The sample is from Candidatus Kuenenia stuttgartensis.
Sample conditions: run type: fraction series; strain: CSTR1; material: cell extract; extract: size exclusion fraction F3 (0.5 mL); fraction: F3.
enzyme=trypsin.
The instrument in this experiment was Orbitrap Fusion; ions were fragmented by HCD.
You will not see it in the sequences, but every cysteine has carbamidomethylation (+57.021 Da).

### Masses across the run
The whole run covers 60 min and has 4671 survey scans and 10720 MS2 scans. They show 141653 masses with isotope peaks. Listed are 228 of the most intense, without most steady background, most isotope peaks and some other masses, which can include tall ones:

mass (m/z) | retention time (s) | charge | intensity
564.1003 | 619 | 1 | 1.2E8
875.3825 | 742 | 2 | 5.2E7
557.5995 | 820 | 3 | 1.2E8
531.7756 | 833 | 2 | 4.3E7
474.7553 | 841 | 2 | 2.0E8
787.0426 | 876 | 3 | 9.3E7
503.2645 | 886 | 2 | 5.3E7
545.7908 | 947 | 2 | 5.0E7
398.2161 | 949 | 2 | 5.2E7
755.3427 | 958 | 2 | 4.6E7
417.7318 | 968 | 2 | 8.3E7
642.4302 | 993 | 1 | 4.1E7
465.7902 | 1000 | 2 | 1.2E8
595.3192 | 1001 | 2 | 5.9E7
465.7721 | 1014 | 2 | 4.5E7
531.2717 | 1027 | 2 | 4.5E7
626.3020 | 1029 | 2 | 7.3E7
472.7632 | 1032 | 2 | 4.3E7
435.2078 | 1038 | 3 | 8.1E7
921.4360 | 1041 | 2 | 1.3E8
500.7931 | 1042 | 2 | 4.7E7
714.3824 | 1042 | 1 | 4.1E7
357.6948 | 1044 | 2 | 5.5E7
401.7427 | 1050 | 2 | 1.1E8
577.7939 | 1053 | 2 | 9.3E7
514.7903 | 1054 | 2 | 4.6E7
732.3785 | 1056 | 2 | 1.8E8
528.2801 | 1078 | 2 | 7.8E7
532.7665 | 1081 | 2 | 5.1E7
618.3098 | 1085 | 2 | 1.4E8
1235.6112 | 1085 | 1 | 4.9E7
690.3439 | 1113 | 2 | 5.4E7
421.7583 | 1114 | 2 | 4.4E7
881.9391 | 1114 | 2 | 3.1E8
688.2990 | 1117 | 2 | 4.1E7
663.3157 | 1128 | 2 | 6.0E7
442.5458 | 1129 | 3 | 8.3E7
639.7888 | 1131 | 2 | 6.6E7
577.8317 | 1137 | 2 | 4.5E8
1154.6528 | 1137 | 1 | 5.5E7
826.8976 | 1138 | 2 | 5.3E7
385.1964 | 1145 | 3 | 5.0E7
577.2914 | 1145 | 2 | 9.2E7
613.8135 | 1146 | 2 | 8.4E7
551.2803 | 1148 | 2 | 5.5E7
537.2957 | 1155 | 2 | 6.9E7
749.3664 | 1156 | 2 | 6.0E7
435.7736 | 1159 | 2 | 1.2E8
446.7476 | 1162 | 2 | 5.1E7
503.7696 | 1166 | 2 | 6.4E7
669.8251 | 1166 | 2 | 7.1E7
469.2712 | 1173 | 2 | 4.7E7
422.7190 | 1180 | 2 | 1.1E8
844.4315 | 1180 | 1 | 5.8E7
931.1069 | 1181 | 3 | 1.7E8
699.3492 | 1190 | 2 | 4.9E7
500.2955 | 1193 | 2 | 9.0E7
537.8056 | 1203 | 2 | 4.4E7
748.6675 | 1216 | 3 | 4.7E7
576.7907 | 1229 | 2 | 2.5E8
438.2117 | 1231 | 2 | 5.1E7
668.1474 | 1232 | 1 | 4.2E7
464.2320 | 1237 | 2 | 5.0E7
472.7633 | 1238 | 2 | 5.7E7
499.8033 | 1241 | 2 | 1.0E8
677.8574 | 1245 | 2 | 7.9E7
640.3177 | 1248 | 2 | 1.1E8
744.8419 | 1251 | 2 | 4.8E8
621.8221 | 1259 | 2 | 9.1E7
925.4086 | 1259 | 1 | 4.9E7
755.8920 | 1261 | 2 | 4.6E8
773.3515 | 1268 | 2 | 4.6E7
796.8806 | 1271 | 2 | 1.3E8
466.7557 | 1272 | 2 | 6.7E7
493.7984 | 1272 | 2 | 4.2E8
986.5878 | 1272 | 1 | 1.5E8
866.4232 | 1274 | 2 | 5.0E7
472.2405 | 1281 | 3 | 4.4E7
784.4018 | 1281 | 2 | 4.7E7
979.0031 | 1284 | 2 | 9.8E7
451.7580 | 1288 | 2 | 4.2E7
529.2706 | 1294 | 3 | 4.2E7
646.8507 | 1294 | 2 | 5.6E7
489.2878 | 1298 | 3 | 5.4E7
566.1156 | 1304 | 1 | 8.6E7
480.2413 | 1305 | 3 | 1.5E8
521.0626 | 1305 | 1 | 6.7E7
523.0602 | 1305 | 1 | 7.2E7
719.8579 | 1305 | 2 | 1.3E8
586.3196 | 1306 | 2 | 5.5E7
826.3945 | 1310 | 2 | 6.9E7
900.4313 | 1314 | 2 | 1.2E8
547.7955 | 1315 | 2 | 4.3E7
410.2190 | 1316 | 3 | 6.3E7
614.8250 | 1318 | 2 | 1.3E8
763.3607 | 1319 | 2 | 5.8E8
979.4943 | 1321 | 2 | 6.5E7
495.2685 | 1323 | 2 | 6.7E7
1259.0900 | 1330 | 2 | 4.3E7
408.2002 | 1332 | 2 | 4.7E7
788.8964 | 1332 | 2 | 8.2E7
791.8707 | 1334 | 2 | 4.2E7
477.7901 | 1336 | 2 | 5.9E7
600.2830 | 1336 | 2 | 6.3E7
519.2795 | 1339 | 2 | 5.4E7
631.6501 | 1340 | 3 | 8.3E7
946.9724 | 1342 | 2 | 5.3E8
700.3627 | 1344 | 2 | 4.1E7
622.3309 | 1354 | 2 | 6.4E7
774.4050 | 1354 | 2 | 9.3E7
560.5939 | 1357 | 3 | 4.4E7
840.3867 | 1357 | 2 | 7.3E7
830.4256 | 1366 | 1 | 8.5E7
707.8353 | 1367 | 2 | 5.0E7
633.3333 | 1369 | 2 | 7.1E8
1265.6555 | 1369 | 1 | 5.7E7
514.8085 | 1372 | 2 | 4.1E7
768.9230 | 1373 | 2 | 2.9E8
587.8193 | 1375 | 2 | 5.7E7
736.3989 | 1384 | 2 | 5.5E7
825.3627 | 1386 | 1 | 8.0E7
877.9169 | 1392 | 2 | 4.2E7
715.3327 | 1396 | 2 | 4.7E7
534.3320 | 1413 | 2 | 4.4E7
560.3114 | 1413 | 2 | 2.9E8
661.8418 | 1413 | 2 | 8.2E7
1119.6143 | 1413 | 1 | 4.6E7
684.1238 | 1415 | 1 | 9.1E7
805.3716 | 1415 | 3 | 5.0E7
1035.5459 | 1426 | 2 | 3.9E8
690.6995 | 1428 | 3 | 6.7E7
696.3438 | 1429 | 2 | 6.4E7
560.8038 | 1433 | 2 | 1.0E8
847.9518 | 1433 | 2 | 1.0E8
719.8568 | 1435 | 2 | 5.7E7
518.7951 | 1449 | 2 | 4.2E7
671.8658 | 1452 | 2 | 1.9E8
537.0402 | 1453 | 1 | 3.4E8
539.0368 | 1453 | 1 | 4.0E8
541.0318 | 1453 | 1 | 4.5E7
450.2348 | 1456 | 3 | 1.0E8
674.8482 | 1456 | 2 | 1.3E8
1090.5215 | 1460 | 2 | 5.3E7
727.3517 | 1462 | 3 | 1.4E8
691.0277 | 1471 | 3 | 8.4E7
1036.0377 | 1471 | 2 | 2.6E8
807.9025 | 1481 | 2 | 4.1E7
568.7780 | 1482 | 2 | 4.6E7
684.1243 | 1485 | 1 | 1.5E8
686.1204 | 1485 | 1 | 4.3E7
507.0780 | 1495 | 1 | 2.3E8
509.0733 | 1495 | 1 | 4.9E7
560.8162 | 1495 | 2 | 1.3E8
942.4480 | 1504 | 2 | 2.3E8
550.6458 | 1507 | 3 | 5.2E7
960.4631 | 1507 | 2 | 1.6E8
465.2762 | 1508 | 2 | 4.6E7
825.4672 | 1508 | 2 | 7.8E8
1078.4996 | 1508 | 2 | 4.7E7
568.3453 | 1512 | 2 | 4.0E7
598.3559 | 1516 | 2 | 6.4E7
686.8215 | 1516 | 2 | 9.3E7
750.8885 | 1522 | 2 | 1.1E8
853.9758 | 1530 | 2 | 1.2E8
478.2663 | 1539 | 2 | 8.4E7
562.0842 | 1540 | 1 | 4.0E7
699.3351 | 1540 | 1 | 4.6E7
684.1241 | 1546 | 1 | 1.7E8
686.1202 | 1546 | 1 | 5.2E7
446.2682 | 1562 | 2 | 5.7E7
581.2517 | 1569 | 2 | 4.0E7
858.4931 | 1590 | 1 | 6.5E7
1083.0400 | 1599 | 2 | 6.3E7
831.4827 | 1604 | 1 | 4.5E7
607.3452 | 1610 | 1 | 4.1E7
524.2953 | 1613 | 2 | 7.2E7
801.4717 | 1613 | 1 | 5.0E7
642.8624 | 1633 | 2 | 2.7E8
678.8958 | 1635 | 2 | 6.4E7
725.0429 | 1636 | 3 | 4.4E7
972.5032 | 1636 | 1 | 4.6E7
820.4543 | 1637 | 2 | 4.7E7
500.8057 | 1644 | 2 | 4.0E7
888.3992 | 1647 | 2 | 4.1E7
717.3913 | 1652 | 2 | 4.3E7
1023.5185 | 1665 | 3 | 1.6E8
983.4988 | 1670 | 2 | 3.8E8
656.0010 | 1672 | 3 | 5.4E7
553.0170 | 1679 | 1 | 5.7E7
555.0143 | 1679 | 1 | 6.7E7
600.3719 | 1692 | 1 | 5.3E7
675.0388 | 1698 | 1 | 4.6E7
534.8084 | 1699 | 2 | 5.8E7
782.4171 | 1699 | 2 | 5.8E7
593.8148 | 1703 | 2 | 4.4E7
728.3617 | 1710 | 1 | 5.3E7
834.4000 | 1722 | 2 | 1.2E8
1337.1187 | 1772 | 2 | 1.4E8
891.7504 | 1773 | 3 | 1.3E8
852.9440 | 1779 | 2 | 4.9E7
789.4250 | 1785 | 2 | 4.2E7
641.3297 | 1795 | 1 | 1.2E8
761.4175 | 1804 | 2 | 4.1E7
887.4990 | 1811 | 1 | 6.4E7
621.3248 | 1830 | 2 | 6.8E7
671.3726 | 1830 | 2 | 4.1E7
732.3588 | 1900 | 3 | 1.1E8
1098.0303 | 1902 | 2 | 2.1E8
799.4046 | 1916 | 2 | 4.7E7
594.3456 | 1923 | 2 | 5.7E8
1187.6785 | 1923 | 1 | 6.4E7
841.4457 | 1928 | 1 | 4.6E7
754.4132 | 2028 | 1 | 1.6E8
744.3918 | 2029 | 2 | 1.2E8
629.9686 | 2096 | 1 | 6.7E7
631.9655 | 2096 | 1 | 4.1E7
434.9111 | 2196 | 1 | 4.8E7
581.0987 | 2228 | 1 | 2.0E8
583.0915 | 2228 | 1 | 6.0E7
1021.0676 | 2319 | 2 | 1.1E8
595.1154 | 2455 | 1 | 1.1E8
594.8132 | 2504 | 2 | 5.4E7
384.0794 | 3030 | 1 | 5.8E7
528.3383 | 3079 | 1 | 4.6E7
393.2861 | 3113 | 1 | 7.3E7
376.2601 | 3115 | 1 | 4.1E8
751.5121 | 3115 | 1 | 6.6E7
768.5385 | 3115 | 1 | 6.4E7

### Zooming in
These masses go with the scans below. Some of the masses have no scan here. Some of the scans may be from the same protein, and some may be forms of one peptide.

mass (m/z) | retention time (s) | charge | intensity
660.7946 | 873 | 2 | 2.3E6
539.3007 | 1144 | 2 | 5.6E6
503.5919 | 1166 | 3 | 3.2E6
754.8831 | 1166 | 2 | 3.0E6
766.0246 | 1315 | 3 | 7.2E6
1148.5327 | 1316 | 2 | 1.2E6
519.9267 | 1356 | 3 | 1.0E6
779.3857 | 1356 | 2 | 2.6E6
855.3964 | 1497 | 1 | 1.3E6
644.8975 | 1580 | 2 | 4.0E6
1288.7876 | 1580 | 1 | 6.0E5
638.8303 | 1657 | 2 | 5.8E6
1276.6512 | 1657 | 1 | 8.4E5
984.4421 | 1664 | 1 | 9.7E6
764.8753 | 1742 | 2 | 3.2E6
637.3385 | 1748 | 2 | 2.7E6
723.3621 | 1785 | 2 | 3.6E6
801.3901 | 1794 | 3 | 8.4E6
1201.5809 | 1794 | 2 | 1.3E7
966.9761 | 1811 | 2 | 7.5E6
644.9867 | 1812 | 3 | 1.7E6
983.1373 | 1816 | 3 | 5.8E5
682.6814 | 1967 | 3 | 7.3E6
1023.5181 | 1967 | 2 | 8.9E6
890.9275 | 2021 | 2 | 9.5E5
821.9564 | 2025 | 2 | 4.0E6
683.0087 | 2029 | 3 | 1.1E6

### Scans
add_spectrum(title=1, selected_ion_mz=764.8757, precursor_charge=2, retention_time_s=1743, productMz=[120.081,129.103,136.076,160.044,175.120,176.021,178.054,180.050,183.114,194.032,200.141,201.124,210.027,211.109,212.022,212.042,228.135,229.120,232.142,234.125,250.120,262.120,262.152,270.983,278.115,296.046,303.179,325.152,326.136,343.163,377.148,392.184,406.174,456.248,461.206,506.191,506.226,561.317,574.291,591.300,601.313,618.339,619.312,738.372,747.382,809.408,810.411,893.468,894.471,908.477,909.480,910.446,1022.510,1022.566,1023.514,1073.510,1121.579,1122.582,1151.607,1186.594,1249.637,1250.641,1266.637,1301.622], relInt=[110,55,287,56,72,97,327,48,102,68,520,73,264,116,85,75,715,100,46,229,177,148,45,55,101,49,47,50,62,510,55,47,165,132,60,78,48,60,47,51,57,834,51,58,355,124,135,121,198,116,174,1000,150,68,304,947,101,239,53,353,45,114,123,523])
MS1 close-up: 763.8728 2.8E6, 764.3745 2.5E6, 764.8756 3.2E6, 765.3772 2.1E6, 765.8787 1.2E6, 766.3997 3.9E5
Likeliest peptide: NLDLYYEPFAAGR
Match confidence: 99%
Also possible: none close
Protein: Putative thyroid hormone sulfotransferase (KsCSTR_39700, Q1PUG5, Kuenenia stuttgartiensis)
Fragment ions: 175.120 -> y1; 232.142 -> y2; 303.179 -> y3; 618.339 -> y6; 747.382 -> y7; 910.446 -> y8; 1073.510 -> y9; 1186.594 -> y10; 1301.622 -> y11; 228.135 -> b2; 343.163 -> b3; 456.248 -> b4; 619.312 -> b5; 601.313 -> y6-NH3; 211.109 -> b2-NH3; 325.152 -> b3-H2O; 326.136 -> b3-NH3; 200.141 -> a2; 201.124 -> int. LD-CO; 229.120 -> int. LD; 392.184 -> int. DLY; 120.081 -> imm F; 136.076 -> imm Y
Probable co-eluting peptide: NFDEIVAFSEVEK, charge 2, m/z 763.87; its peaks: 262.120 -> b2; 377.148 -> b3; 506.191 -> b4; 591.300 -> y5; 738.372 -> y6; 809.408 -> y7; 908.477 -> y8

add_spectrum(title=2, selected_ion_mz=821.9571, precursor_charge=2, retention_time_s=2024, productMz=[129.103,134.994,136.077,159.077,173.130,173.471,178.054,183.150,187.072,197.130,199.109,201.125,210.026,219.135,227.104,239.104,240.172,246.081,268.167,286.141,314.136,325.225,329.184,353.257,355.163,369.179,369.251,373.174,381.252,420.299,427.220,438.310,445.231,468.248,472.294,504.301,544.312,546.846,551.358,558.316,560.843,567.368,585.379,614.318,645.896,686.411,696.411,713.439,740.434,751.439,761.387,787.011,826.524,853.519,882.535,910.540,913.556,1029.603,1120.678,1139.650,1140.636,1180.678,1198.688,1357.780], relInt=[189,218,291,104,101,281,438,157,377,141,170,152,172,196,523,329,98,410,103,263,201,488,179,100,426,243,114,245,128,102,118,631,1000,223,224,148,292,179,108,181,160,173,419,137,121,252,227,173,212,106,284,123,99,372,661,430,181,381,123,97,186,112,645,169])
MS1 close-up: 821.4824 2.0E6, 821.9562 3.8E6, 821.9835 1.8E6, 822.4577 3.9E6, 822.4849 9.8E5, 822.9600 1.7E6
Likeliest peptide: DAVSLQFPVKIPESL
Match confidence: 99%
Also possible: none close
Protein: Hypothetical (Diheme) protein (KsCSTR_07910, Q1PZE8, Kuenenia stuttgartiensis)
Fragment ions: 219.135 -> y2; 445.231 -> y4; 558.316 -> y5; 686.411 -> y6; 882.535 -> y8; 1029.603 -> y9; 1357.780 -> y12; 187.072 -> b2; 286.141 -> b3; 373.174 -> b4; 614.318 -> b6; 761.387 -> b7; 1198.688 -> b11; 201.125 -> y2-H2O; 427.220 -> y4-H2O; 1139.650 -> y10-H2O; 1140.636 -> y10-NH3; 355.163 -> b4-H2O; 468.248 -> b5-H2O; 1180.678 -> b11-H2O; 159.077 -> a2; 314.136 -> int. PES; 325.225 -> int. PVK; 329.184 -> int. SLQ; 438.310 -> int. PVKI; 472.294 -> int. FPVK

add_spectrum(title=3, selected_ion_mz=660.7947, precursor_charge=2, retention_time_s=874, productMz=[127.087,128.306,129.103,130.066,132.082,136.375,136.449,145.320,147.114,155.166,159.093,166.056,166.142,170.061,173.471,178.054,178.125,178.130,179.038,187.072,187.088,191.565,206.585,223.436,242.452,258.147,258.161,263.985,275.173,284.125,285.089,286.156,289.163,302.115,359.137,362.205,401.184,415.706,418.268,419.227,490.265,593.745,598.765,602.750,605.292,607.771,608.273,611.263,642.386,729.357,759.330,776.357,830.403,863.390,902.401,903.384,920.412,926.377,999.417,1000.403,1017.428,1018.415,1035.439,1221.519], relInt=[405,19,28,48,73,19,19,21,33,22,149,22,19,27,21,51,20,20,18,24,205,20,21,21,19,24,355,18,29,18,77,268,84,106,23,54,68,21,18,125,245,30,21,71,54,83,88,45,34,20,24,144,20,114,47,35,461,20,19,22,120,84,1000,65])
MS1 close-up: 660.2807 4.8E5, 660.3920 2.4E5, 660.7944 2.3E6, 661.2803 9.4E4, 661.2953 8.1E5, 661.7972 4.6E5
Likeliest peptide: VWDGSNGDAGSQK
Match confidence: 99%
Also possible: none close
Protein: Hypothetical (Diheme) protein (KsCSTR_07910, Q1PZE8, Kuenenia stuttgartiensis)
Fragment ions: 147.114 -> y1; 275.173 -> y2; 362.205 -> y3; 419.227 -> y4; 490.265 -> y5; 605.292 -> y6; 776.357 -> y8; 863.390 -> y9; 920.412 -> y10; 1035.439 -> y11; 1221.519 -> y12; 611.263 -> y12^2+; 286.156 -> b2; 401.184 -> b3; 129.103 -> y1-H2O; 258.147 -> y2-NH3; 759.330 -> y8-NH3; 902.401 -> y10-H2O; 903.384 -> y10-NH3; 1017.428 -> y11-H2O; 1018.415 -> y11-NH3; 602.750 -> y12-NH3^2+; 258.161 -> a2; 187.072 -> int. DA; 302.115 -> int. WD; 359.137 -> int. WDG; 159.093 -> imm W

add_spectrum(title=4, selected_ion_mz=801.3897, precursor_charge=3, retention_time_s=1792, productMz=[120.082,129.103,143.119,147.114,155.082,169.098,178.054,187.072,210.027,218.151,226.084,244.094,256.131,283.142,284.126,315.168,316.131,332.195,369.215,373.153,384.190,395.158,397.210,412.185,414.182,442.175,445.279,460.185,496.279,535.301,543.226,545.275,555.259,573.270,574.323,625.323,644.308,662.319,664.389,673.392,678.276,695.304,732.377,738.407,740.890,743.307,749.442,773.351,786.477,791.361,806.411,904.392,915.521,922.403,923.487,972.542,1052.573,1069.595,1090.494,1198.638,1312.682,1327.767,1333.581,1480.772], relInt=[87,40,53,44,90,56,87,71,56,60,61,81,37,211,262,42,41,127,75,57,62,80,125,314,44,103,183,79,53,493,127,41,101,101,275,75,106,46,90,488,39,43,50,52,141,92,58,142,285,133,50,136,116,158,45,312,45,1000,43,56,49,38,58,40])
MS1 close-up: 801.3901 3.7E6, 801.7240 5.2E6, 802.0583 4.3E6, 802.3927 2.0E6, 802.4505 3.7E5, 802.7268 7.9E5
Likeliest peptide: EGFGSIAEMPANEPGEIVELNAK
Match confidence: 99%
Also possible: none close
Protein: Hypothetical (Diheme) protein (KsCSTR_07910, Q1PZE8, Kuenenia stuttgartiensis)
Fragment ions: 147.114 -> y1; 218.151 -> y2; 332.195 -> y3; 445.279 -> y4; 574.323 -> y5; 673.392 -> y6; 786.477 -> y7; 915.521 -> y8; 972.542 -> y9; 1069.595 -> y10; 535.301 -> y10^2+; 1198.638 -> y11; 1312.682 -> y12; 1480.772 -> y14; 740.890 -> y14^2+; 806.411 -> y15^2+; 187.072 -> b2; 662.319 -> b7; 791.361 -> b8; 922.403 -> b9; 1090.494 -> b11; 1333.581 -> b13; 129.103 -> y1-H2O; 315.168 -> y3-NH3; 1052.573 -> y10-NH3; 732.377 -> y14-NH3^2+; 316.131 -> b3-H2O; 373.153 -> b4-H2O; 460.185 -> b5-H2O; 573.270 -> b6-H2O; 644.308 -> b7-H2O; 773.351 -> b8-H2O; 904.392 -> b9-H2O; 155.082 -> int. PG; 169.098 -> int. PA; 226.084 -> int. NE-H2O; 244.094 -> int. NE; 283.142 -> int. PAN; 284.126 -> int. EPG; 397.210 -> int. PGEI; 412.185 -> int. PANE; 414.182 -> int. MPAN; 496.279 -> int. PGEIV; 625.323 -> int. PGEIVE; 120.082 -> imm F

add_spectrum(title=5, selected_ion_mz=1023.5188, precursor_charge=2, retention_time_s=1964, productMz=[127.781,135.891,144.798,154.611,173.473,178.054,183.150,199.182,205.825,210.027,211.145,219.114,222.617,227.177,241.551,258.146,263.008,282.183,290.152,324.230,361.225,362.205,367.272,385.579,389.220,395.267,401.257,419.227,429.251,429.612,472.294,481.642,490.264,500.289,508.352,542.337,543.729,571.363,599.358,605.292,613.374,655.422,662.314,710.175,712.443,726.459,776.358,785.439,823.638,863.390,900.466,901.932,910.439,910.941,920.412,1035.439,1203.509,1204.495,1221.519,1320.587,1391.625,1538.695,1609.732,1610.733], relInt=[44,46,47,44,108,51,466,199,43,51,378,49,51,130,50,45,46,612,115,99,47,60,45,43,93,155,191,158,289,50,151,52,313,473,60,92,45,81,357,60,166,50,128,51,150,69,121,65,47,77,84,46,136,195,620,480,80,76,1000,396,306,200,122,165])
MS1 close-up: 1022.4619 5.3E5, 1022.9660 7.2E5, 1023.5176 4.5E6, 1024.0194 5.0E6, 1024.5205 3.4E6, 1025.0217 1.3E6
Compared with scan 3, the neutral mass is about 725.45 Da heavier. The peaks in common include that scan's y4, y5, y6, y8, y9, y10, y11 and y12.
Likeliest peptide: LIPIAFAVWDGSNGDAGSQK
Match confidence: 99%
Also possible: none close
Protein: Hypothetical (Diheme) protein (KsCSTR_07910, Q1PZE8, Kuenenia stuttgartiensis)
Fragment ions: 362.205 -> y3; 419.227 -> y4; 490.264 -> y5; 605.292 -> y6; 662.314 -> y7; 776.358 -> y8; 863.390 -> y9; 920.412 -> y10; 1035.439 -> y11; 1221.519 -> y12; 1320.587 -> y13; 1391.625 -> y14; 1538.695 -> y15; 1609.732 -> y16; 910.439 -> y18^2+; 227.177 -> b2; 324.230 -> b3; 508.352 -> b5; 655.422 -> b6; 726.459 -> b7; 258.146 -> y2-NH3; 1203.509 -> y12-H2O; 1204.495 -> y12-NH3; 901.932 -> y18-NH3^2+; 199.182 -> a2; 183.150 -> int. IP-CO; 211.145 -> int. IP; 219.114 -> int. AF; 282.183 -> int. PIA; 290.152 -> int. AFA; 389.220 -> int. AFAV; 395.267 -> int. IPIA; 429.251 -> int. PIAF; 500.289 -> int. PIAFA; 599.358 -> int. PIAFAV; 910.941 -> y18^2+ M+1; 1610.733 -> y16 M+1

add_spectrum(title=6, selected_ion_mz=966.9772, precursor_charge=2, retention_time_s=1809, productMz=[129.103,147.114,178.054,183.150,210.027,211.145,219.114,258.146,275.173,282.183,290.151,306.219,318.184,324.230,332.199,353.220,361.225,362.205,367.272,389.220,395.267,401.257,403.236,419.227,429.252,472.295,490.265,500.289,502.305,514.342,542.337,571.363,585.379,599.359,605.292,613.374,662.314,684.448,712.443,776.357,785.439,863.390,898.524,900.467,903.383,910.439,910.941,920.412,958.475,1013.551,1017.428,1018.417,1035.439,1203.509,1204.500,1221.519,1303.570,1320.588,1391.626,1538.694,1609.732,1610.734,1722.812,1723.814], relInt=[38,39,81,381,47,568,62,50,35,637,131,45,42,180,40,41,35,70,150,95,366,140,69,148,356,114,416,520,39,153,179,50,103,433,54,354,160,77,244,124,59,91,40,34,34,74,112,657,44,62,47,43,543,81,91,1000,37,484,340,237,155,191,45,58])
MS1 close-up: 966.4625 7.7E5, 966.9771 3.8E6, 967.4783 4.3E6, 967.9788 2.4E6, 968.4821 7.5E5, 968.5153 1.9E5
Against scan 5, the neutral mass is about 113.08 Da lighter. The peaks in common include that scan's y10, y11, y12, y13, y14, y15, y16 and y18^2+. Moved by the same mass: that scan's b3 to 211.145 (b2 here), b5 to 395.267 (b4 here), b6 to 542.337 (b5 here), b7 to 613.374 (b6 here).
Likeliest peptide: IPIAFAVWDGSNGDAGSQK
Match confidence: 99%
Also possible: none close
Protein: Hypothetical (Diheme) protein (KsCSTR_07910, Q1PZE8, Kuenenia stuttgartiensis)
Fragment ions: 147.114 -> y1; 275.173 -> y2; 362.205 -> y3; 419.227 -> y4; 490.265 -> y5; 605.292 -> y6; 662.314 -> y7; 776.357 -> y8; 863.390 -> y9; 920.412 -> y10; 1035.439 -> y11; 1221.519 -> y12; 1320.588 -> y13; 1391.626 -> y14; 1538.694 -> y15; 1609.732 -> y16; 1722.812 -> y17; 910.439 -> y18^2+; 211.145 -> b2; 324.230 -> b3; 395.267 -> b4; 542.337 -> b5; 613.374 -> b6; 712.443 -> b7; 898.524 -> b8; 1013.551 -> b9; 129.103 -> y1-H2O; 258.146 -> y2-NH3; 903.383 -> y10-NH3; 1017.428 -> y11-H2O; 1018.417 -> y11-NH3; 1203.509 -> y12-H2O; 1204.500 -> y12-NH3; 1303.570 -> y13-NH3; 306.219 -> b3-H2O; 183.150 -> a2; 367.272 -> a4; 514.342 -> a5; 585.379 -> a6; 684.448 -> a7; 958.475 -> prec-NH3^2+; 219.114 -> int. AF; 282.183 -> int. PIA; 290.151 -> int. AFA; 318.184 -> int. FAV; 332.199 -> int. IAF; 389.220 -> int. AFAV; 403.236 -> int. IAFA; 429.252 -> int. PIAF; 500.289 -> int. PIAFA; 599.359 -> int. PIAFAV; 910.941 -> y18^2+ M+1; 1610.734 -> y16 M+1; 1723.814 -> y17 M+1

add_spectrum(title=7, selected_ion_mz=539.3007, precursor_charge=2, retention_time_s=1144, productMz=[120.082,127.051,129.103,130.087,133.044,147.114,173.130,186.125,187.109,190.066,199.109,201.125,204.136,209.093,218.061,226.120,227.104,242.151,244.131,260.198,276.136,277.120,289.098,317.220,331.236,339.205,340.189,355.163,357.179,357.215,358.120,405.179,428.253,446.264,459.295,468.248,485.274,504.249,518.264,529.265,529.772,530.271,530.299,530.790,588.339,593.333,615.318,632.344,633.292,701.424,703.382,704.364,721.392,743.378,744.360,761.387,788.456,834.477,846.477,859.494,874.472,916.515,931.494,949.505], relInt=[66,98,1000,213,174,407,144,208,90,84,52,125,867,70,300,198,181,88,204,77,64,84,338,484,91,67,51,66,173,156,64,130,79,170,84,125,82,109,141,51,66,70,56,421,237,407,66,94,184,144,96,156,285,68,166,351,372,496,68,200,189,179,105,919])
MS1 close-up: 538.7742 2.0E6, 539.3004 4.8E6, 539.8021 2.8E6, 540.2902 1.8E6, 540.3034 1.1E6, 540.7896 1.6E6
Likeliest peptide: KDIQFEIGK
Match confidence: 99%
Also possible: none close
Protein: Hypothetical (Diheme) protein (KsCSTR_07910, Q1PZE8, Kuenenia stuttgartiensis)
Fragment ions: 147.114 -> y1; 204.136 -> y2; 317.220 -> y3; 446.264 -> y4; 593.333 -> y5; 721.392 -> y6; 834.477 -> y7; 949.505 -> y8; 244.131 -> b2; 357.215 -> b3; 485.274 -> b4; 632.344 -> b5; 761.387 -> b6; 874.472 -> b7; 931.494 -> b8; 129.103 -> y1-H2O; 130.087 -> y1-NH3; 186.125 -> y2-H2O; 187.109 -> y2-NH3; 428.253 -> y4-H2O; 703.382 -> y6-H2O; 704.364 -> y6-NH3; 226.120 -> b2-H2O; 227.104 -> b2-NH3; 339.205 -> b3-H2O; 340.189 -> b3-NH3; 468.248 -> b4-NH3; 615.318 -> b5-NH3; 743.378 -> b6-H2O; 744.360 -> b6-NH3; 846.477 -> a7; 530.299 -> prec-H2O^2+; 530.790 -> prec-NH3^2+; 242.151 -> int. IQ; 276.136 -> int. QF; 277.120 -> int. FE; 357.179 -> int. DIQ; 405.179 -> int. QFE; 504.249 -> int. DIQF; 518.264 -> int. IQFE; 120.082 -> imm F

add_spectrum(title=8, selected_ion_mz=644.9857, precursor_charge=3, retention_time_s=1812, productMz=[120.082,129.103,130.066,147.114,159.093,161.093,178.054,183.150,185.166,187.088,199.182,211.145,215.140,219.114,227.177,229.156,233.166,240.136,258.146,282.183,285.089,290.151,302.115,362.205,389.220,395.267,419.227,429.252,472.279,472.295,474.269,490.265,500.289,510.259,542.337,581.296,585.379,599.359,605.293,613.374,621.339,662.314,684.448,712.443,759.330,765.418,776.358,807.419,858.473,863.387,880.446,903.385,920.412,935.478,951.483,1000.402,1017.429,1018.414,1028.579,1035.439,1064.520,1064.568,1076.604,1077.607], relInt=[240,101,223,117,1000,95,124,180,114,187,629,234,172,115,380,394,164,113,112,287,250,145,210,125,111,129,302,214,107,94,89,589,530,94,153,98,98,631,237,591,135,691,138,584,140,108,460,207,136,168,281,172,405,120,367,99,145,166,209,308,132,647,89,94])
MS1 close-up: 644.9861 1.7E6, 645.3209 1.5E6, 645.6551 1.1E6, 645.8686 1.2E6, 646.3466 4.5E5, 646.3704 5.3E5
The same neutral mass as scan 6, in a different charge state and at about the same time. The peaks in common include scan 6's y4, y5, y6, y7, y8, y9, y10 and y11.
Likeliest peptide: IPIAFAVWDGSNGDAGSQK
Match confidence: 99%
Also possible: none close
Protein: Hypothetical (Diheme) protein (KsCSTR_07910, Q1PZE8, Kuenenia stuttgartiensis)
Fragment ions: 147.114 -> y1; 362.205 -> y3; 419.227 -> y4; 490.265 -> y5; 605.293 -> y6; 662.314 -> y7; 776.358 -> y8; 863.387 -> y9; 920.412 -> y10; 1035.439 -> y11; 211.145 -> b2; 395.267 -> b4; 542.337 -> b5; 613.374 -> b6; 712.443 -> b7; 129.103 -> y1-H2O; 258.146 -> y2-NH3; 759.330 -> y8-NH3; 903.385 -> y10-NH3; 1017.429 -> y11-H2O; 1018.414 -> y11-NH3; 183.150 -> a2; 585.379 -> a6; 684.448 -> a7; 219.114 -> int. AF; 282.183 -> int. PIA; 290.151 -> int. AFA; 302.115 -> int. WD; 389.220 -> int. AFAV; 429.252 -> int. PIAF; 500.289 -> int. PIAFA; 599.359 -> int. PIAFAV; 120.082 -> imm F; 159.093 -> imm W

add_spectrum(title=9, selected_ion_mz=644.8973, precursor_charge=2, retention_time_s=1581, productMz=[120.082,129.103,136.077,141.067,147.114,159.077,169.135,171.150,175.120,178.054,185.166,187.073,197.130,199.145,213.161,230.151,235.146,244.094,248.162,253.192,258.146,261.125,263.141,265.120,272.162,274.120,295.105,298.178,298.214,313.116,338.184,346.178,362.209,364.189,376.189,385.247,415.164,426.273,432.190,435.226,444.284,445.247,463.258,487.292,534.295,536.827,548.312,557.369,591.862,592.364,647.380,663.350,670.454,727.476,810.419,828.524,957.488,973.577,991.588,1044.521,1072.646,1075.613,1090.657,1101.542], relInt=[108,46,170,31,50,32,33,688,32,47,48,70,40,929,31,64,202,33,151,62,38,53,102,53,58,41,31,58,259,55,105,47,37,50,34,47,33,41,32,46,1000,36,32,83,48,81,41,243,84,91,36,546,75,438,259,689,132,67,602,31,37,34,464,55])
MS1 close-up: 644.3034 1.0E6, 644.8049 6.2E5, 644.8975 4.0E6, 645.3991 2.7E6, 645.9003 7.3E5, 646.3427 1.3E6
Likeliest peptide: VVVYTGILPVTK
Match confidence: 99%
Also possible: none close
Protein: Exported protein (KsCSTR_11460, Q1PYF1, Kuenenia stuttgartiensis)
Fragment ions: 147.114 -> y1; 248.162 -> y2; 444.284 -> y4; 557.369 -> y5; 670.454 -> y6; 727.476 -> y7; 828.524 -> y8; 991.588 -> y9; 1090.657 -> y10; 199.145 -> b2; 298.214 -> b3; 129.103 -> y1-H2O; 230.151 -> y2-H2O; 426.273 -> y4-H2O; 973.577 -> y9-H2O; 487.292 -> y9-H2O^2+; 1072.646 -> y10-H2O; 536.827 -> y10-H2O^2+; 171.150 -> a2; 141.067 -> int. TG-H2O; 159.077 -> int. TG; 169.135 -> int. PV-CO; 197.130 -> int. PV; 235.146 -> int. VY-CO; 263.141 -> int. VY; 265.120 -> int. YT; 272.162 -> int. TGI; 298.178 -> int. PVT; 346.178 -> int. VYT-H2O; 362.209 -> int. VVY; 364.189 -> int. VYT; 385.247 -> int. TGIL; 435.226 -> int. YTGI; 463.258 -> int. VVYT; 136.077 -> imm Y

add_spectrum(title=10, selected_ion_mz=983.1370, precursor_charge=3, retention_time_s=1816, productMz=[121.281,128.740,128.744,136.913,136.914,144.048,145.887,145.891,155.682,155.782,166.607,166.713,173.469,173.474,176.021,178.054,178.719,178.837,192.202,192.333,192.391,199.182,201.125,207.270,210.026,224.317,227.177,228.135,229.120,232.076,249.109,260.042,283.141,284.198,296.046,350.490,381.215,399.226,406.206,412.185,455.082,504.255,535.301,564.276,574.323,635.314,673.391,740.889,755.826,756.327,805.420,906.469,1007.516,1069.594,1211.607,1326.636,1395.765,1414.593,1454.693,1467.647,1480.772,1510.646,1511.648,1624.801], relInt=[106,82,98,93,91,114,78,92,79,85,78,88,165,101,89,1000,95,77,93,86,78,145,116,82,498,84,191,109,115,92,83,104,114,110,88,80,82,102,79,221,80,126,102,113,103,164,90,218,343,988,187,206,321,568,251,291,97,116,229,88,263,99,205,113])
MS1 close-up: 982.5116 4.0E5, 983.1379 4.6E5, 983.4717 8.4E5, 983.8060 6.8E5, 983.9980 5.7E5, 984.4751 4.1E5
Compared with scan 4, this peptide measures about 545.24 Da heavier. The peaks in common include scan 4's y5, y6, y10, y10^2+, y14 and y14^2+. Shifted by that mass: that scan's b9 to 1467.647 (b13 here).
Likeliest peptide: ACWKEGFGSIAEMPANEPGEIVELNAK
Match confidence: 60%
Also possible: other 40%
Protein: Hypothetical (Diheme) protein (KsCSTR_07910, Q1PZE8, Kuenenia stuttgartiensis), if the peptide is right
Fragment ions: 574.323 -> y5; 673.391 -> y6; 1069.594 -> y10; 535.301 -> y10^2+; 1480.772 -> y14; 740.889 -> y14^2+; 232.076 -> b2; 1467.647 -> b13; 201.125 -> y2-NH3

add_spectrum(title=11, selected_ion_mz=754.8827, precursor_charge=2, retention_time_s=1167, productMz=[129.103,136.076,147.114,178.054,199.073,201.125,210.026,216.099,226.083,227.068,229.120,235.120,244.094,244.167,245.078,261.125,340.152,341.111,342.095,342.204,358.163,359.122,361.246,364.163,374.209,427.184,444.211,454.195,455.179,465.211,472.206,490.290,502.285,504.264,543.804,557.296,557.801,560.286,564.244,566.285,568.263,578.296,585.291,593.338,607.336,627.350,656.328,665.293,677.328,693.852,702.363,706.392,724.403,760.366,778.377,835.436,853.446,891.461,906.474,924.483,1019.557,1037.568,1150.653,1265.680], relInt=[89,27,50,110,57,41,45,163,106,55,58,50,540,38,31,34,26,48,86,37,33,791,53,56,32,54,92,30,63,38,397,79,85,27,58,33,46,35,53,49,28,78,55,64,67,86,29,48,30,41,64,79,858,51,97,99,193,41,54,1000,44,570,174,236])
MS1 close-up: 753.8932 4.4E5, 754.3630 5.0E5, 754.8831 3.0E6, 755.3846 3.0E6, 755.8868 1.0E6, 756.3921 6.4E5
Likeliest peptide: NEDLIAEPHETLK
Match confidence: 99%
Also possible: none close
Protein: Putative thyroid hormone sulfotransferase (KsCSTR_39700, Q1PUG5, Kuenenia stuttgartiensis)
Fragment ions: 147.114 -> y1; 361.246 -> y3; 490.290 -> y4; 627.350 -> y5; 724.403 -> y6; 853.446 -> y7; 924.483 -> y8; 1037.568 -> y9; 1150.653 -> y10; 1265.680 -> y11; 244.094 -> b2; 359.122 -> b3; 472.206 -> b4; 585.291 -> b5; 656.328 -> b6; 129.103 -> y1-H2O; 706.392 -> y6-H2O; 835.436 -> y7-H2O; 906.474 -> y8-H2O; 1019.557 -> y9-H2O; 226.083 -> b2-H2O; 227.068 -> b2-NH3; 341.111 -> b3-H2O; 342.095 -> b3-NH3; 454.195 -> b4-H2O; 455.179 -> b4-NH3; 568.263 -> b5-NH3; 216.099 -> a2; 444.211 -> a4; 557.296 -> a5; 201.125 -> int. DL-CO; 229.120 -> int. DL; 235.120 -> int. PH; 245.078 -> int. ED; 340.152 -> int. EDL-H2O; 342.204 -> int. DLI; 358.163 -> int. EDL; 364.163 -> int. EPH; 465.211 -> int. PHET; 578.296 -> int. PHETL

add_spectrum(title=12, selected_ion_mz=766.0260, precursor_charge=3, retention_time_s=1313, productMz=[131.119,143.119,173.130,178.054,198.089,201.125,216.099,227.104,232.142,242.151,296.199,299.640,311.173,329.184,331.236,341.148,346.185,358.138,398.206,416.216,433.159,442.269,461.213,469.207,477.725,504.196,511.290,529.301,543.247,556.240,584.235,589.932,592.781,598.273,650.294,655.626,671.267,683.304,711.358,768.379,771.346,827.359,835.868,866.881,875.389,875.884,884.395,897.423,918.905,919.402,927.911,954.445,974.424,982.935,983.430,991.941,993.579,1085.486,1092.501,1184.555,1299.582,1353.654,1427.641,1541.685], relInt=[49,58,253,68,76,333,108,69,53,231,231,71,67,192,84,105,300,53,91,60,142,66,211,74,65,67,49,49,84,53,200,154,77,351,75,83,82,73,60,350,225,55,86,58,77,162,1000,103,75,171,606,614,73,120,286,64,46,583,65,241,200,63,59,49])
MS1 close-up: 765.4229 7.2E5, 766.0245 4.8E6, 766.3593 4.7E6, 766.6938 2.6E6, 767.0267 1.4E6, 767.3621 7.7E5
Likeliest peptide: ISIQSPENQDVMGEGLHDNGR
Match confidence: 99%
Also possible: none close
Protein: Hypothetical (Diheme) protein (KsCSTR_07910, Q1PZE8, Kuenenia stuttgartiensis)
Fragment ions: 232.142 -> y2; 346.185 -> y3; 461.213 -> y4; 598.273 -> y5; 299.640 -> y5^2+; 711.358 -> y6; 768.379 -> y7; 897.423 -> y8; 954.445 -> y9; 477.725 -> y9^2+; 1085.486 -> y10; 543.247 -> y10^2+; 1184.555 -> y11; 592.781 -> y11^2+; 1299.582 -> y12; 650.294 -> y12^2+; 1427.641 -> y13; 1541.685 -> y14; 771.346 -> y14^2+; 835.868 -> y15^2+; 884.395 -> y16^2+; 927.911 -> y17^2+; 991.941 -> y18^2+; 201.125 -> b2; 442.269 -> b4; 529.301 -> b5; 827.359 -> y15-NH3^2+; 875.389 -> y16-H2O^2+; 875.884 -> y16-NH3^2+; 918.905 -> y17-H2O^2+; 919.402 -> y17-NH3^2+; 982.935 -> y18-H2O^2+; 983.430 -> y18-NH3^2+; 296.199 -> b3-H2O; 511.290 -> b5-H2O; 173.130 -> a2; 198.089 -> int. QS-H2O; 216.099 -> int. QS; 227.104 -> int. PE; 242.151 -> int. IQ; 311.173 -> int. SIQ-H2O; 329.184 -> int. SIQ; 341.148 -> int. PEN; 358.138 -> int. NQD; 416.216 -> int. SIQS; 469.207 -> int. PENQ; 584.235 -> int. PENQD; 683.304 -> int. PENQDV

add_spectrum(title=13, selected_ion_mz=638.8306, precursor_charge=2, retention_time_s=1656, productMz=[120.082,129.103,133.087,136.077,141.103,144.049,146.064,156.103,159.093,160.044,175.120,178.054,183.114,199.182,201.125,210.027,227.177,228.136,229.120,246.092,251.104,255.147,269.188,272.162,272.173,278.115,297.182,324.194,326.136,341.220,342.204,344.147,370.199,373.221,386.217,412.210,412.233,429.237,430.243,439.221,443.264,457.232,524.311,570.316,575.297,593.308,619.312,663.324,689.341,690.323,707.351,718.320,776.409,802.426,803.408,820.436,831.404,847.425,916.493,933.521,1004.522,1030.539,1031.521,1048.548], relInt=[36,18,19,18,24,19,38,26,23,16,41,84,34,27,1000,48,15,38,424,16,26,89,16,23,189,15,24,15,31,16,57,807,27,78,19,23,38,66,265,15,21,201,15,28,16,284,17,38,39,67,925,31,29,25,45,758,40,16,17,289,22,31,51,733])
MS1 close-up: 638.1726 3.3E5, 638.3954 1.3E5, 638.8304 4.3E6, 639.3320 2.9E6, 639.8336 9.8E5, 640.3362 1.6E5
Likeliest peptide: DIDLLNYGTPR
Match confidence: 99%
Also possible: none close
Protein: Putative thyroid hormone sulfotransferase (KsCSTR_39700, Q1PUG5, Kuenenia stuttgartiensis)
Fragment ions: 175.120 -> y1; 272.173 -> y2; 373.221 -> y3; 430.243 -> y4; 593.308 -> y5; 707.351 -> y6; 820.436 -> y7; 933.521 -> y8; 1048.548 -> y9; 229.120 -> b2; 344.147 -> b3; 457.232 -> b4; 570.316 -> b5; 847.425 -> b7; 255.147 -> y2-NH3; 412.233 -> y4-H2O; 575.297 -> y5-H2O; 689.341 -> y6-H2O; 690.323 -> y6-NH3; 802.426 -> y7-H2O; 803.408 -> y7-NH3; 916.493 -> y8-NH3; 1030.539 -> y9-H2O; 1031.521 -> y9-NH3; 326.136 -> b3-H2O; 439.221 -> b4-H2O; 201.125 -> a2; 429.237 -> a4; 199.182 -> int. LL-CO; 227.177 -> int. LL; 228.136 -> int. LN; 278.115 -> int. NY; 341.220 -> int. LLN; 342.204 -> int. IDL; 136.077 -> imm Y

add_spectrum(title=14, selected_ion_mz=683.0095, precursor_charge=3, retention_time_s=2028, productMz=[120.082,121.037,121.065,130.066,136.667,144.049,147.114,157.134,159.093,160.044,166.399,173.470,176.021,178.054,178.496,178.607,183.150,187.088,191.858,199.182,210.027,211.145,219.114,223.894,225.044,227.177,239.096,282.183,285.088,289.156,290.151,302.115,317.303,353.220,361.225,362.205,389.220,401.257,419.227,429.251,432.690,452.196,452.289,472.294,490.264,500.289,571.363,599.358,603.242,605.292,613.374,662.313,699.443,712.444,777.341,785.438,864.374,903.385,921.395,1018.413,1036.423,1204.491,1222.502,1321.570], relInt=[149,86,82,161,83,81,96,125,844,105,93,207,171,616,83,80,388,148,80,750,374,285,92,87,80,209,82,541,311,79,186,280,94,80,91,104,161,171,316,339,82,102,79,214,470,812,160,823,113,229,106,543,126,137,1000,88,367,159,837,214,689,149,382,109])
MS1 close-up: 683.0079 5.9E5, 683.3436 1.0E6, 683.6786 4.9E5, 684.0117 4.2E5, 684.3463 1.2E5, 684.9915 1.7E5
Relative to scan 5, this peptide measures about 0.98 Da heavier. The peaks in common include that scan's b2, y3, y4, y5, y6 and y7. Moved by the same mass: that scan's y8 to 777.341, y9 to 864.374, y10 to 921.395, y11 to 1036.423, y12 to 1222.502.
Likeliest peptide: LIPIAFAVWDGSN(+0.98)GDAGSQK
Match confidence: 99%
Also possible: none close
Protein: Hypothetical (Diheme) protein (KsCSTR_07910, Q1PZE8, Kuenenia stuttgartiensis)
Fragment ions: 147.114 -> y1; 362.205 -> y3; 419.227 -> y4; 490.264 -> y5; 605.292 -> y6; 662.313 -> y7; 777.341 -> y8; 864.374 -> y9; 432.690 -> y9^2+; 921.395 -> y10; 1036.423 -> y11; 1222.502 -> y12; 1321.570 -> y13; 227.177 -> b2; 903.385 -> y10-H2O; 452.196 -> y10-H2O^2+; 1018.413 -> y11-H2O; 1204.491 -> y12-H2O; 603.242 -> y12-NH3^2+; 199.182 -> a2; 183.150 -> int. IP-CO; 211.145 -> int. IP; 219.114 -> int. AF; 282.183 -> int. PIA; 290.151 -> int. AFA; 302.115 -> int. WD; 389.220 -> int. AFAV; 429.251 -> int. PIAF; 500.289 -> int. PIAFA; 599.358 -> int. PIAFAV; 120.082 -> imm F; 159.093 -> imm W

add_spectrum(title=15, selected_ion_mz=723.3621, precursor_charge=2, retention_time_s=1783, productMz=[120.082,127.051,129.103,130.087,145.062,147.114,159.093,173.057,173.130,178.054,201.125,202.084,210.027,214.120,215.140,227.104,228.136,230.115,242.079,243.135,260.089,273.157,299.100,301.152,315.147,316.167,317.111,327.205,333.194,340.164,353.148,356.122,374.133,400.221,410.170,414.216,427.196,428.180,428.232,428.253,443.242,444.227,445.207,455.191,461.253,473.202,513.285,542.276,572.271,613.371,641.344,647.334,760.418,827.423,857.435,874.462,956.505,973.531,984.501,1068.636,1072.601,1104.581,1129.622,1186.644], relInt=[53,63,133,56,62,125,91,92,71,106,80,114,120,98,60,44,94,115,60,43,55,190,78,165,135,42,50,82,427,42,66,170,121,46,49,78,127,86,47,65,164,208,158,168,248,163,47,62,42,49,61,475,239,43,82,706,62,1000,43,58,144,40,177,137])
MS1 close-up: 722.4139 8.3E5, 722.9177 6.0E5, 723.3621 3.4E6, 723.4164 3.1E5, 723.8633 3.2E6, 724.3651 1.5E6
Likeliest peptide: GDSGGVVNLWQWK
Match confidence: 99%
Also possible: none close
Protein: Hypothetical (Diheme) protein (KsCSTR_07910, Q1PZE8, Kuenenia stuttgartiensis)
Fragment ions: 147.114 -> y1; 333.194 -> y2; 461.253 -> y3; 647.334 -> y4; 760.418 -> y5; 874.462 -> y6; 973.531 -> y7; 1072.601 -> y8; 1129.622 -> y9; 1186.644 -> y10; 173.057 -> b2; 260.089 -> b3; 317.111 -> b4; 374.133 -> b5; 473.202 -> b6; 572.271 -> b7; 129.103 -> y1-H2O; 130.087 -> y1-NH3; 316.167 -> y2-NH3; 443.242 -> y3-H2O; 444.227 -> y3-NH3; 857.435 -> y6-NH3; 956.505 -> y7-NH3; 242.079 -> b3-H2O; 299.100 -> b4-H2O; 356.122 -> b5-H2O; 455.191 -> b6-H2O; 145.062 -> a2; 445.207 -> a6; 202.084 -> int. SGG; 214.120 -> int. VN; 228.136 -> int. NL; 301.152 -> int. SGGV; 315.147 -> int. WQ; 327.205 -> int. VNL; 414.216 -> int. NLW; 428.232 -> int. LWQ; 513.285 -> int. VNLW; 542.276 -> int. NLWQ; 159.093 -> imm W

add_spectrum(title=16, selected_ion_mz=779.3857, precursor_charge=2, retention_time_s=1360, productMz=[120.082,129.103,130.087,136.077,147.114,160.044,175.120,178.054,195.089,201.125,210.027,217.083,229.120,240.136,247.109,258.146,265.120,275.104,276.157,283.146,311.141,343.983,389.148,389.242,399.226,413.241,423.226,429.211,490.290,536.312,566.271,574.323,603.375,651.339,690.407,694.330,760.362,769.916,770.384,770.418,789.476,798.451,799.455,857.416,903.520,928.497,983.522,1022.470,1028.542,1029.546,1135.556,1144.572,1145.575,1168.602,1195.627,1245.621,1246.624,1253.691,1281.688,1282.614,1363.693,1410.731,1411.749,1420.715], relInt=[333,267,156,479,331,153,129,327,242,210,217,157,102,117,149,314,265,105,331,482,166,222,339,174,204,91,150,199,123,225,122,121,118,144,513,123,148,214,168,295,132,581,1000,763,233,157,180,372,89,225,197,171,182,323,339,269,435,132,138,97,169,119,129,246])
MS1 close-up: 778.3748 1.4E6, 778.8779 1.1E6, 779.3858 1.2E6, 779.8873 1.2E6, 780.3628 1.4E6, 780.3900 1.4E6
Likeliest peptide: HGGGSGIQNVDLFEK
Match confidence: 99%
Also possible: none close
Protein: Putative thyroid hormone sulfotransferase (KsCSTR_39700, Q1PUG5, Kuenenia stuttgartiensis)
Fragment ions: 147.114 -> y1; 276.157 -> y2; 423.226 -> y3; 536.312 -> y4; 651.339 -> y5; 1363.693 -> y13; 1420.715 -> y14; 195.089 -> b2; 566.271 -> b7; 694.330 -> b8; 1022.470 -> b11; 1135.556 -> b12; 1282.614 -> b13; 129.103 -> y1-H2O; 130.087 -> y1-NH3; 258.146 -> y2-H2O; 770.384 -> prec-H2O^2+; 120.082 -> imm F

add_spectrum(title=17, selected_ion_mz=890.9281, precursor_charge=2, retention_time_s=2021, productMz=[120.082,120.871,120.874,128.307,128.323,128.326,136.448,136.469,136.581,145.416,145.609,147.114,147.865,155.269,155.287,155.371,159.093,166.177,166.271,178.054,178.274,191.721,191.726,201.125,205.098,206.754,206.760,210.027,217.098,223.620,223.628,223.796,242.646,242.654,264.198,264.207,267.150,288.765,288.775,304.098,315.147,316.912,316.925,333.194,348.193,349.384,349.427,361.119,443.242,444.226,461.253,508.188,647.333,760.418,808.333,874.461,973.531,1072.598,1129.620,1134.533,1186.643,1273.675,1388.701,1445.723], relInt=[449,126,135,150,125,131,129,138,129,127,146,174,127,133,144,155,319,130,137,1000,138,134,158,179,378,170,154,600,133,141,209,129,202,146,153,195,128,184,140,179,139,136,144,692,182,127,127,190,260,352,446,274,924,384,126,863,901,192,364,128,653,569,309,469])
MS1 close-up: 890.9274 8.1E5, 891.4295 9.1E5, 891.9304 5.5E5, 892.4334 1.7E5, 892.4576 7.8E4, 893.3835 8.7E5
Against scan 15, the neutral mass is about 335.13 Da heavier. Shared peaks include that scan's y3, y4, y5, y6, y7, y8, y9 and y10. Shifted by that mass: that scan's b2 to 508.188 (b5 here), b6 to 808.333 (b9 here).
Likeliest peptide: FGMGDSGGVVNLWQWK
Match confidence: 99%
Also possible: none close
Protein: Hypothetical (Diheme) protein (KsCSTR_07910, Q1PZE8, Kuenenia stuttgartiensis)
Fragment ions: 147.114 -> y1; 333.194 -> y2; 461.253 -> y3; 647.333 -> y4; 760.418 -> y5; 874.461 -> y6; 973.531 -> y7; 1072.598 -> y8; 1129.620 -> y9; 1186.643 -> y10; 1273.675 -> y11; 1388.701 -> y12; 1445.723 -> y13; 205.098 -> b2; 508.188 -> b5; 808.333 -> b9; 1134.533 -> b12; 443.242 -> y3-H2O; 444.226 -> y3-NH3; 304.098 -> int. MGD; 315.147 -> int. WQ; 361.119 -> int. GMGD; 120.082 -> imm F; 159.093 -> imm W

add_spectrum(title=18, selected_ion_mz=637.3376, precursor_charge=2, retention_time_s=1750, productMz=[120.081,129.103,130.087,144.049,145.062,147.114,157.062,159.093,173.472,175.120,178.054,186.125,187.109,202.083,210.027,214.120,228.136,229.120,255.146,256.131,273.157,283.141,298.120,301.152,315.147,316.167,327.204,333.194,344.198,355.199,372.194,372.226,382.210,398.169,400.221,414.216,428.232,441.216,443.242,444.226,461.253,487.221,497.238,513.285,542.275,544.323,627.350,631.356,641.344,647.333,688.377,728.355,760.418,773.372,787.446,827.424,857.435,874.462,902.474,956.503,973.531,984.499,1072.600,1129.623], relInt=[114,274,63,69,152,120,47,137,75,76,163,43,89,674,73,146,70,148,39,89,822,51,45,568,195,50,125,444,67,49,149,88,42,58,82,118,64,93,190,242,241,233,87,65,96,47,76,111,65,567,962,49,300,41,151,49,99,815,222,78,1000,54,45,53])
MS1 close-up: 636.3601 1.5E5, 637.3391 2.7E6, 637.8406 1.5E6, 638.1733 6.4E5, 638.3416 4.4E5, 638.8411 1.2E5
Against scan 15, the neutral mass is about 172.05 Da lighter. Recurring here: that scan's y2, y3, y4, y5, y6, y7, y8 and y9. Moved by the same mass: that scan's b4 to 145.062 (b2 here), b5 to 202.083 (b3 here), b6 to 301.152 (b4 here), b7 to 400.221 (b5 here).
Likeliest peptide: SGGVVNLWQWK
Match confidence: 99%
Also possible: none close
Protein: Hypothetical (Diheme) protein (KsCSTR_07910, Q1PZE8, Kuenenia stuttgartiensis)
Fragment ions: 147.114 -> y1; 333.194 -> y2; 461.253 -> y3; 647.333 -> y4; 760.418 -> y5; 874.462 -> y6; 973.531 -> y7; 1072.600 -> y8; 1129.623 -> y9; 145.062 -> b2; 202.083 -> b3; 301.152 -> b4; 400.221 -> b5; 627.350 -> b7; 129.103 -> y1-H2O; 130.087 -> y1-NH3; 316.167 -> y2-NH3; 443.242 -> y3-H2O; 444.226 -> y3-NH3; 857.435 -> y6-NH3; 956.503 -> y7-NH3; 283.141 -> b4-H2O; 382.210 -> b5-H2O; 497.238 -> b6-NH3; 273.157 -> a4; 372.226 -> a5; 186.125 -> int. VN-CO; 214.120 -> int. VN; 228.136 -> int. NL; 315.147 -> int. WQ; 327.204 -> int. VNL; 414.216 -> int. NLW; 428.232 -> int. LWQ; 513.285 -> int. VNLW; 542.275 -> int. NLWQ; 159.093 -> imm W

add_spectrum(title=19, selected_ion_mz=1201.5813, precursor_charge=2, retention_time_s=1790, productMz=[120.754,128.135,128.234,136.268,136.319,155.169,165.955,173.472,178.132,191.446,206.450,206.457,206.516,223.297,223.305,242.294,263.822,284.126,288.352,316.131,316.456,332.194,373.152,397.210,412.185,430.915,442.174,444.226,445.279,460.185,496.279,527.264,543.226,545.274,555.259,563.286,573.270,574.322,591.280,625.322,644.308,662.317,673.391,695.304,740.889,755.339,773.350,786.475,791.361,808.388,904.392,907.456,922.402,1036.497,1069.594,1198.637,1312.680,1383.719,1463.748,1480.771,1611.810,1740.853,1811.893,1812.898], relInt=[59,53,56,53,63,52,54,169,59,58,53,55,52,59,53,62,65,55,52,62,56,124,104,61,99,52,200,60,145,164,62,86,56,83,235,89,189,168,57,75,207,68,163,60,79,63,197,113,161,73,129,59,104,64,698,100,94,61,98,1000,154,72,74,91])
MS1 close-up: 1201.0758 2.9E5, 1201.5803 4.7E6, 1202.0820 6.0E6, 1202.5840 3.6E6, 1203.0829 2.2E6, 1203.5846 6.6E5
Same neutral mass as scan 4, in a different charge state and at about the same time. Recurring here: scan 4's y5, y6, y7, y10, y11, y12, y14 and y14^2+.
Likeliest peptide: EGFGSIAEMPANEPGEIVELNAK
Match confidence: 99%
Also possible: none close
Protein: Hypothetical (Diheme) protein (KsCSTR_07910, Q1PZE8, Kuenenia stuttgartiensis)
Fragment ions: 332.194 -> y3; 445.279 -> y4; 574.322 -> y5; 673.391 -> y6; 786.475 -> y7; 1069.594 -> y10; 1198.637 -> y11; 1312.680 -> y12; 1383.719 -> y13; 1480.771 -> y14; 740.889 -> y14^2+; 1611.810 -> y15; 1740.853 -> y16; 1811.893 -> y17; 591.280 -> b6; 662.317 -> b7; 791.361 -> b8; 922.402 -> b9; 1463.748 -> y14-NH3; 316.131 -> b3-H2O; 373.152 -> b4-H2O; 460.185 -> b5-H2O; 573.270 -> b6-H2O; 644.308 -> b7-H2O; 773.350 -> b8-H2O; 904.392 -> b9-H2O; 563.286 -> a6; 284.126 -> int. EPG; 397.210 -> int. PGEI; 412.185 -> int. PANE; 496.279 -> int. PGEIV; 625.322 -> int. PGEIVE; 1812.898 -> y17 M+1

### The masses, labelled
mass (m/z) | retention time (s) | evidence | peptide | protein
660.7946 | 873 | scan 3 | VWDGSNGDAGSQK | Hypothetical (Diheme) protein (Q1PZE8)
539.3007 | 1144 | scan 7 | KDIQFEIGK | Hypothetical (Diheme) protein (Q1PZE8)
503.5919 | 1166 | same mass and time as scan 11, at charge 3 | NEDLIAEPHETLK | Putative thyroid hormone sulfotransferase (Q1PUG5)
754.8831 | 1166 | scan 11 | NEDLIAEPHETLK | Putative thyroid hormone sulfotransferase (Q1PUG5)
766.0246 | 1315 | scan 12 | ISIQSPENQDVMGEGLHDNGR | Hypothetical (Diheme) protein (Q1PZE8)
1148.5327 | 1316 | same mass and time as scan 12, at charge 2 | ISIQSPENQDVMGEGLHDNGR | Hypothetical (Diheme) protein (Q1PZE8)
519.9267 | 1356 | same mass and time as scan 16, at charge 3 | HGGGSGIQNVDLFEK | Putative thyroid hormone sulfotransferase (Q1PUG5)
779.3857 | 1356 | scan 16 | HGGGSGIQNVDLFEK | Putative thyroid hormone sulfotransferase (Q1PUG5)
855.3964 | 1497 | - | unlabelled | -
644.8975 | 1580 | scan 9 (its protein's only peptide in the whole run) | VVVYTGILPVTK | Exported protein (Q1PYF1) (rests on one peptide)
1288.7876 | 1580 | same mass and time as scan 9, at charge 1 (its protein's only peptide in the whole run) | VVVYTGILPVTK | Exported protein (Q1PYF1) (rests on one peptide)
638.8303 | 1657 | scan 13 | DIDLLNYGTPR | Putative thyroid hormone sulfotransferase (Q1PUG5)
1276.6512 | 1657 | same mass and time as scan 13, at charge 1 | DIDLLNYGTPR | Putative thyroid hormone sulfotransferase (Q1PUG5)
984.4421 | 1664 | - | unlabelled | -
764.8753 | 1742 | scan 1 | NLDLYYEPFAAGR | Putative thyroid hormone sulfotransferase (Q1PUG5)
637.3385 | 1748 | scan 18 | SGGVVNLWQWK | Hypothetical (Diheme) protein (Q1PZE8)
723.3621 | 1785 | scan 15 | GDSGGVVNLWQWK | Hypothetical (Diheme) protein (Q1PZE8)
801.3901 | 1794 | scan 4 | EGFGSIAEMPANEPGEIVELNAK | Hypothetical (Diheme) protein (Q1PZE8)
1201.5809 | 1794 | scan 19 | EGFGSIAEMPANEPGEIVELNAK | Hypothetical (Diheme) protein (Q1PZE8)
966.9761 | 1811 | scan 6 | IPIAFAVWDGSNGDAGSQK | Hypothetical (Diheme) protein (Q1PZE8)
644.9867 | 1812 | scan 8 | IPIAFAVWDGSNGDAGSQK | Hypothetical (Diheme) protein (Q1PZE8)
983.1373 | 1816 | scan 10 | ACWKEGFGSIAEMPANEPGEIVELNAK (uncertain) | Hypothetical (Diheme) protein (Q1PZE8), if the peptide is right
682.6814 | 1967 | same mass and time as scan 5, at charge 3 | LIPIAFAVWDGSNGDAGSQK | Hypothetical (Diheme) protein (Q1PZE8)
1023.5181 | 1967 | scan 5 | LIPIAFAVWDGSNGDAGSQK | Hypothetical (Diheme) protein (Q1PZE8)
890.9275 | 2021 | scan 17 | FGMGDSGGVVNLWQWK | Hypothetical (Diheme) protein (Q1PZE8)
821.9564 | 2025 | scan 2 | DAVSLQFPVKIPESL | Hypothetical (Diheme) protein (Q1PZE8)
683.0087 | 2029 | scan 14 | LIPIAFAVWDGSN(+0.98)GDAGSQK | Hypothetical (Diheme) protein (Q1PZE8)

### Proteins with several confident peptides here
- Scans 1, 11, 13 and 16: 4 peptides of Putative thyroid hormone sulfotransferase (KsCSTR_39700, Q1PUG5, Kuenenia stuttgartiensis). These scans cover residues 25-37, 41-55, 72-82 and 230-242 of its 318 residues.
- Scans 2, 3, 4, 5, 6, 7, 8, 12, 14, 15, 17, 18 and 19: 10 peptides of Hypothetical (Diheme) protein (KsCSTR_07910, Q1PZE8, Kuenenia stuttgartiensis). These scans cover residues 353-367, 372-387, 392-414, 419-439 and 455-483 of its 535 residues. Scan 10 may belong here too.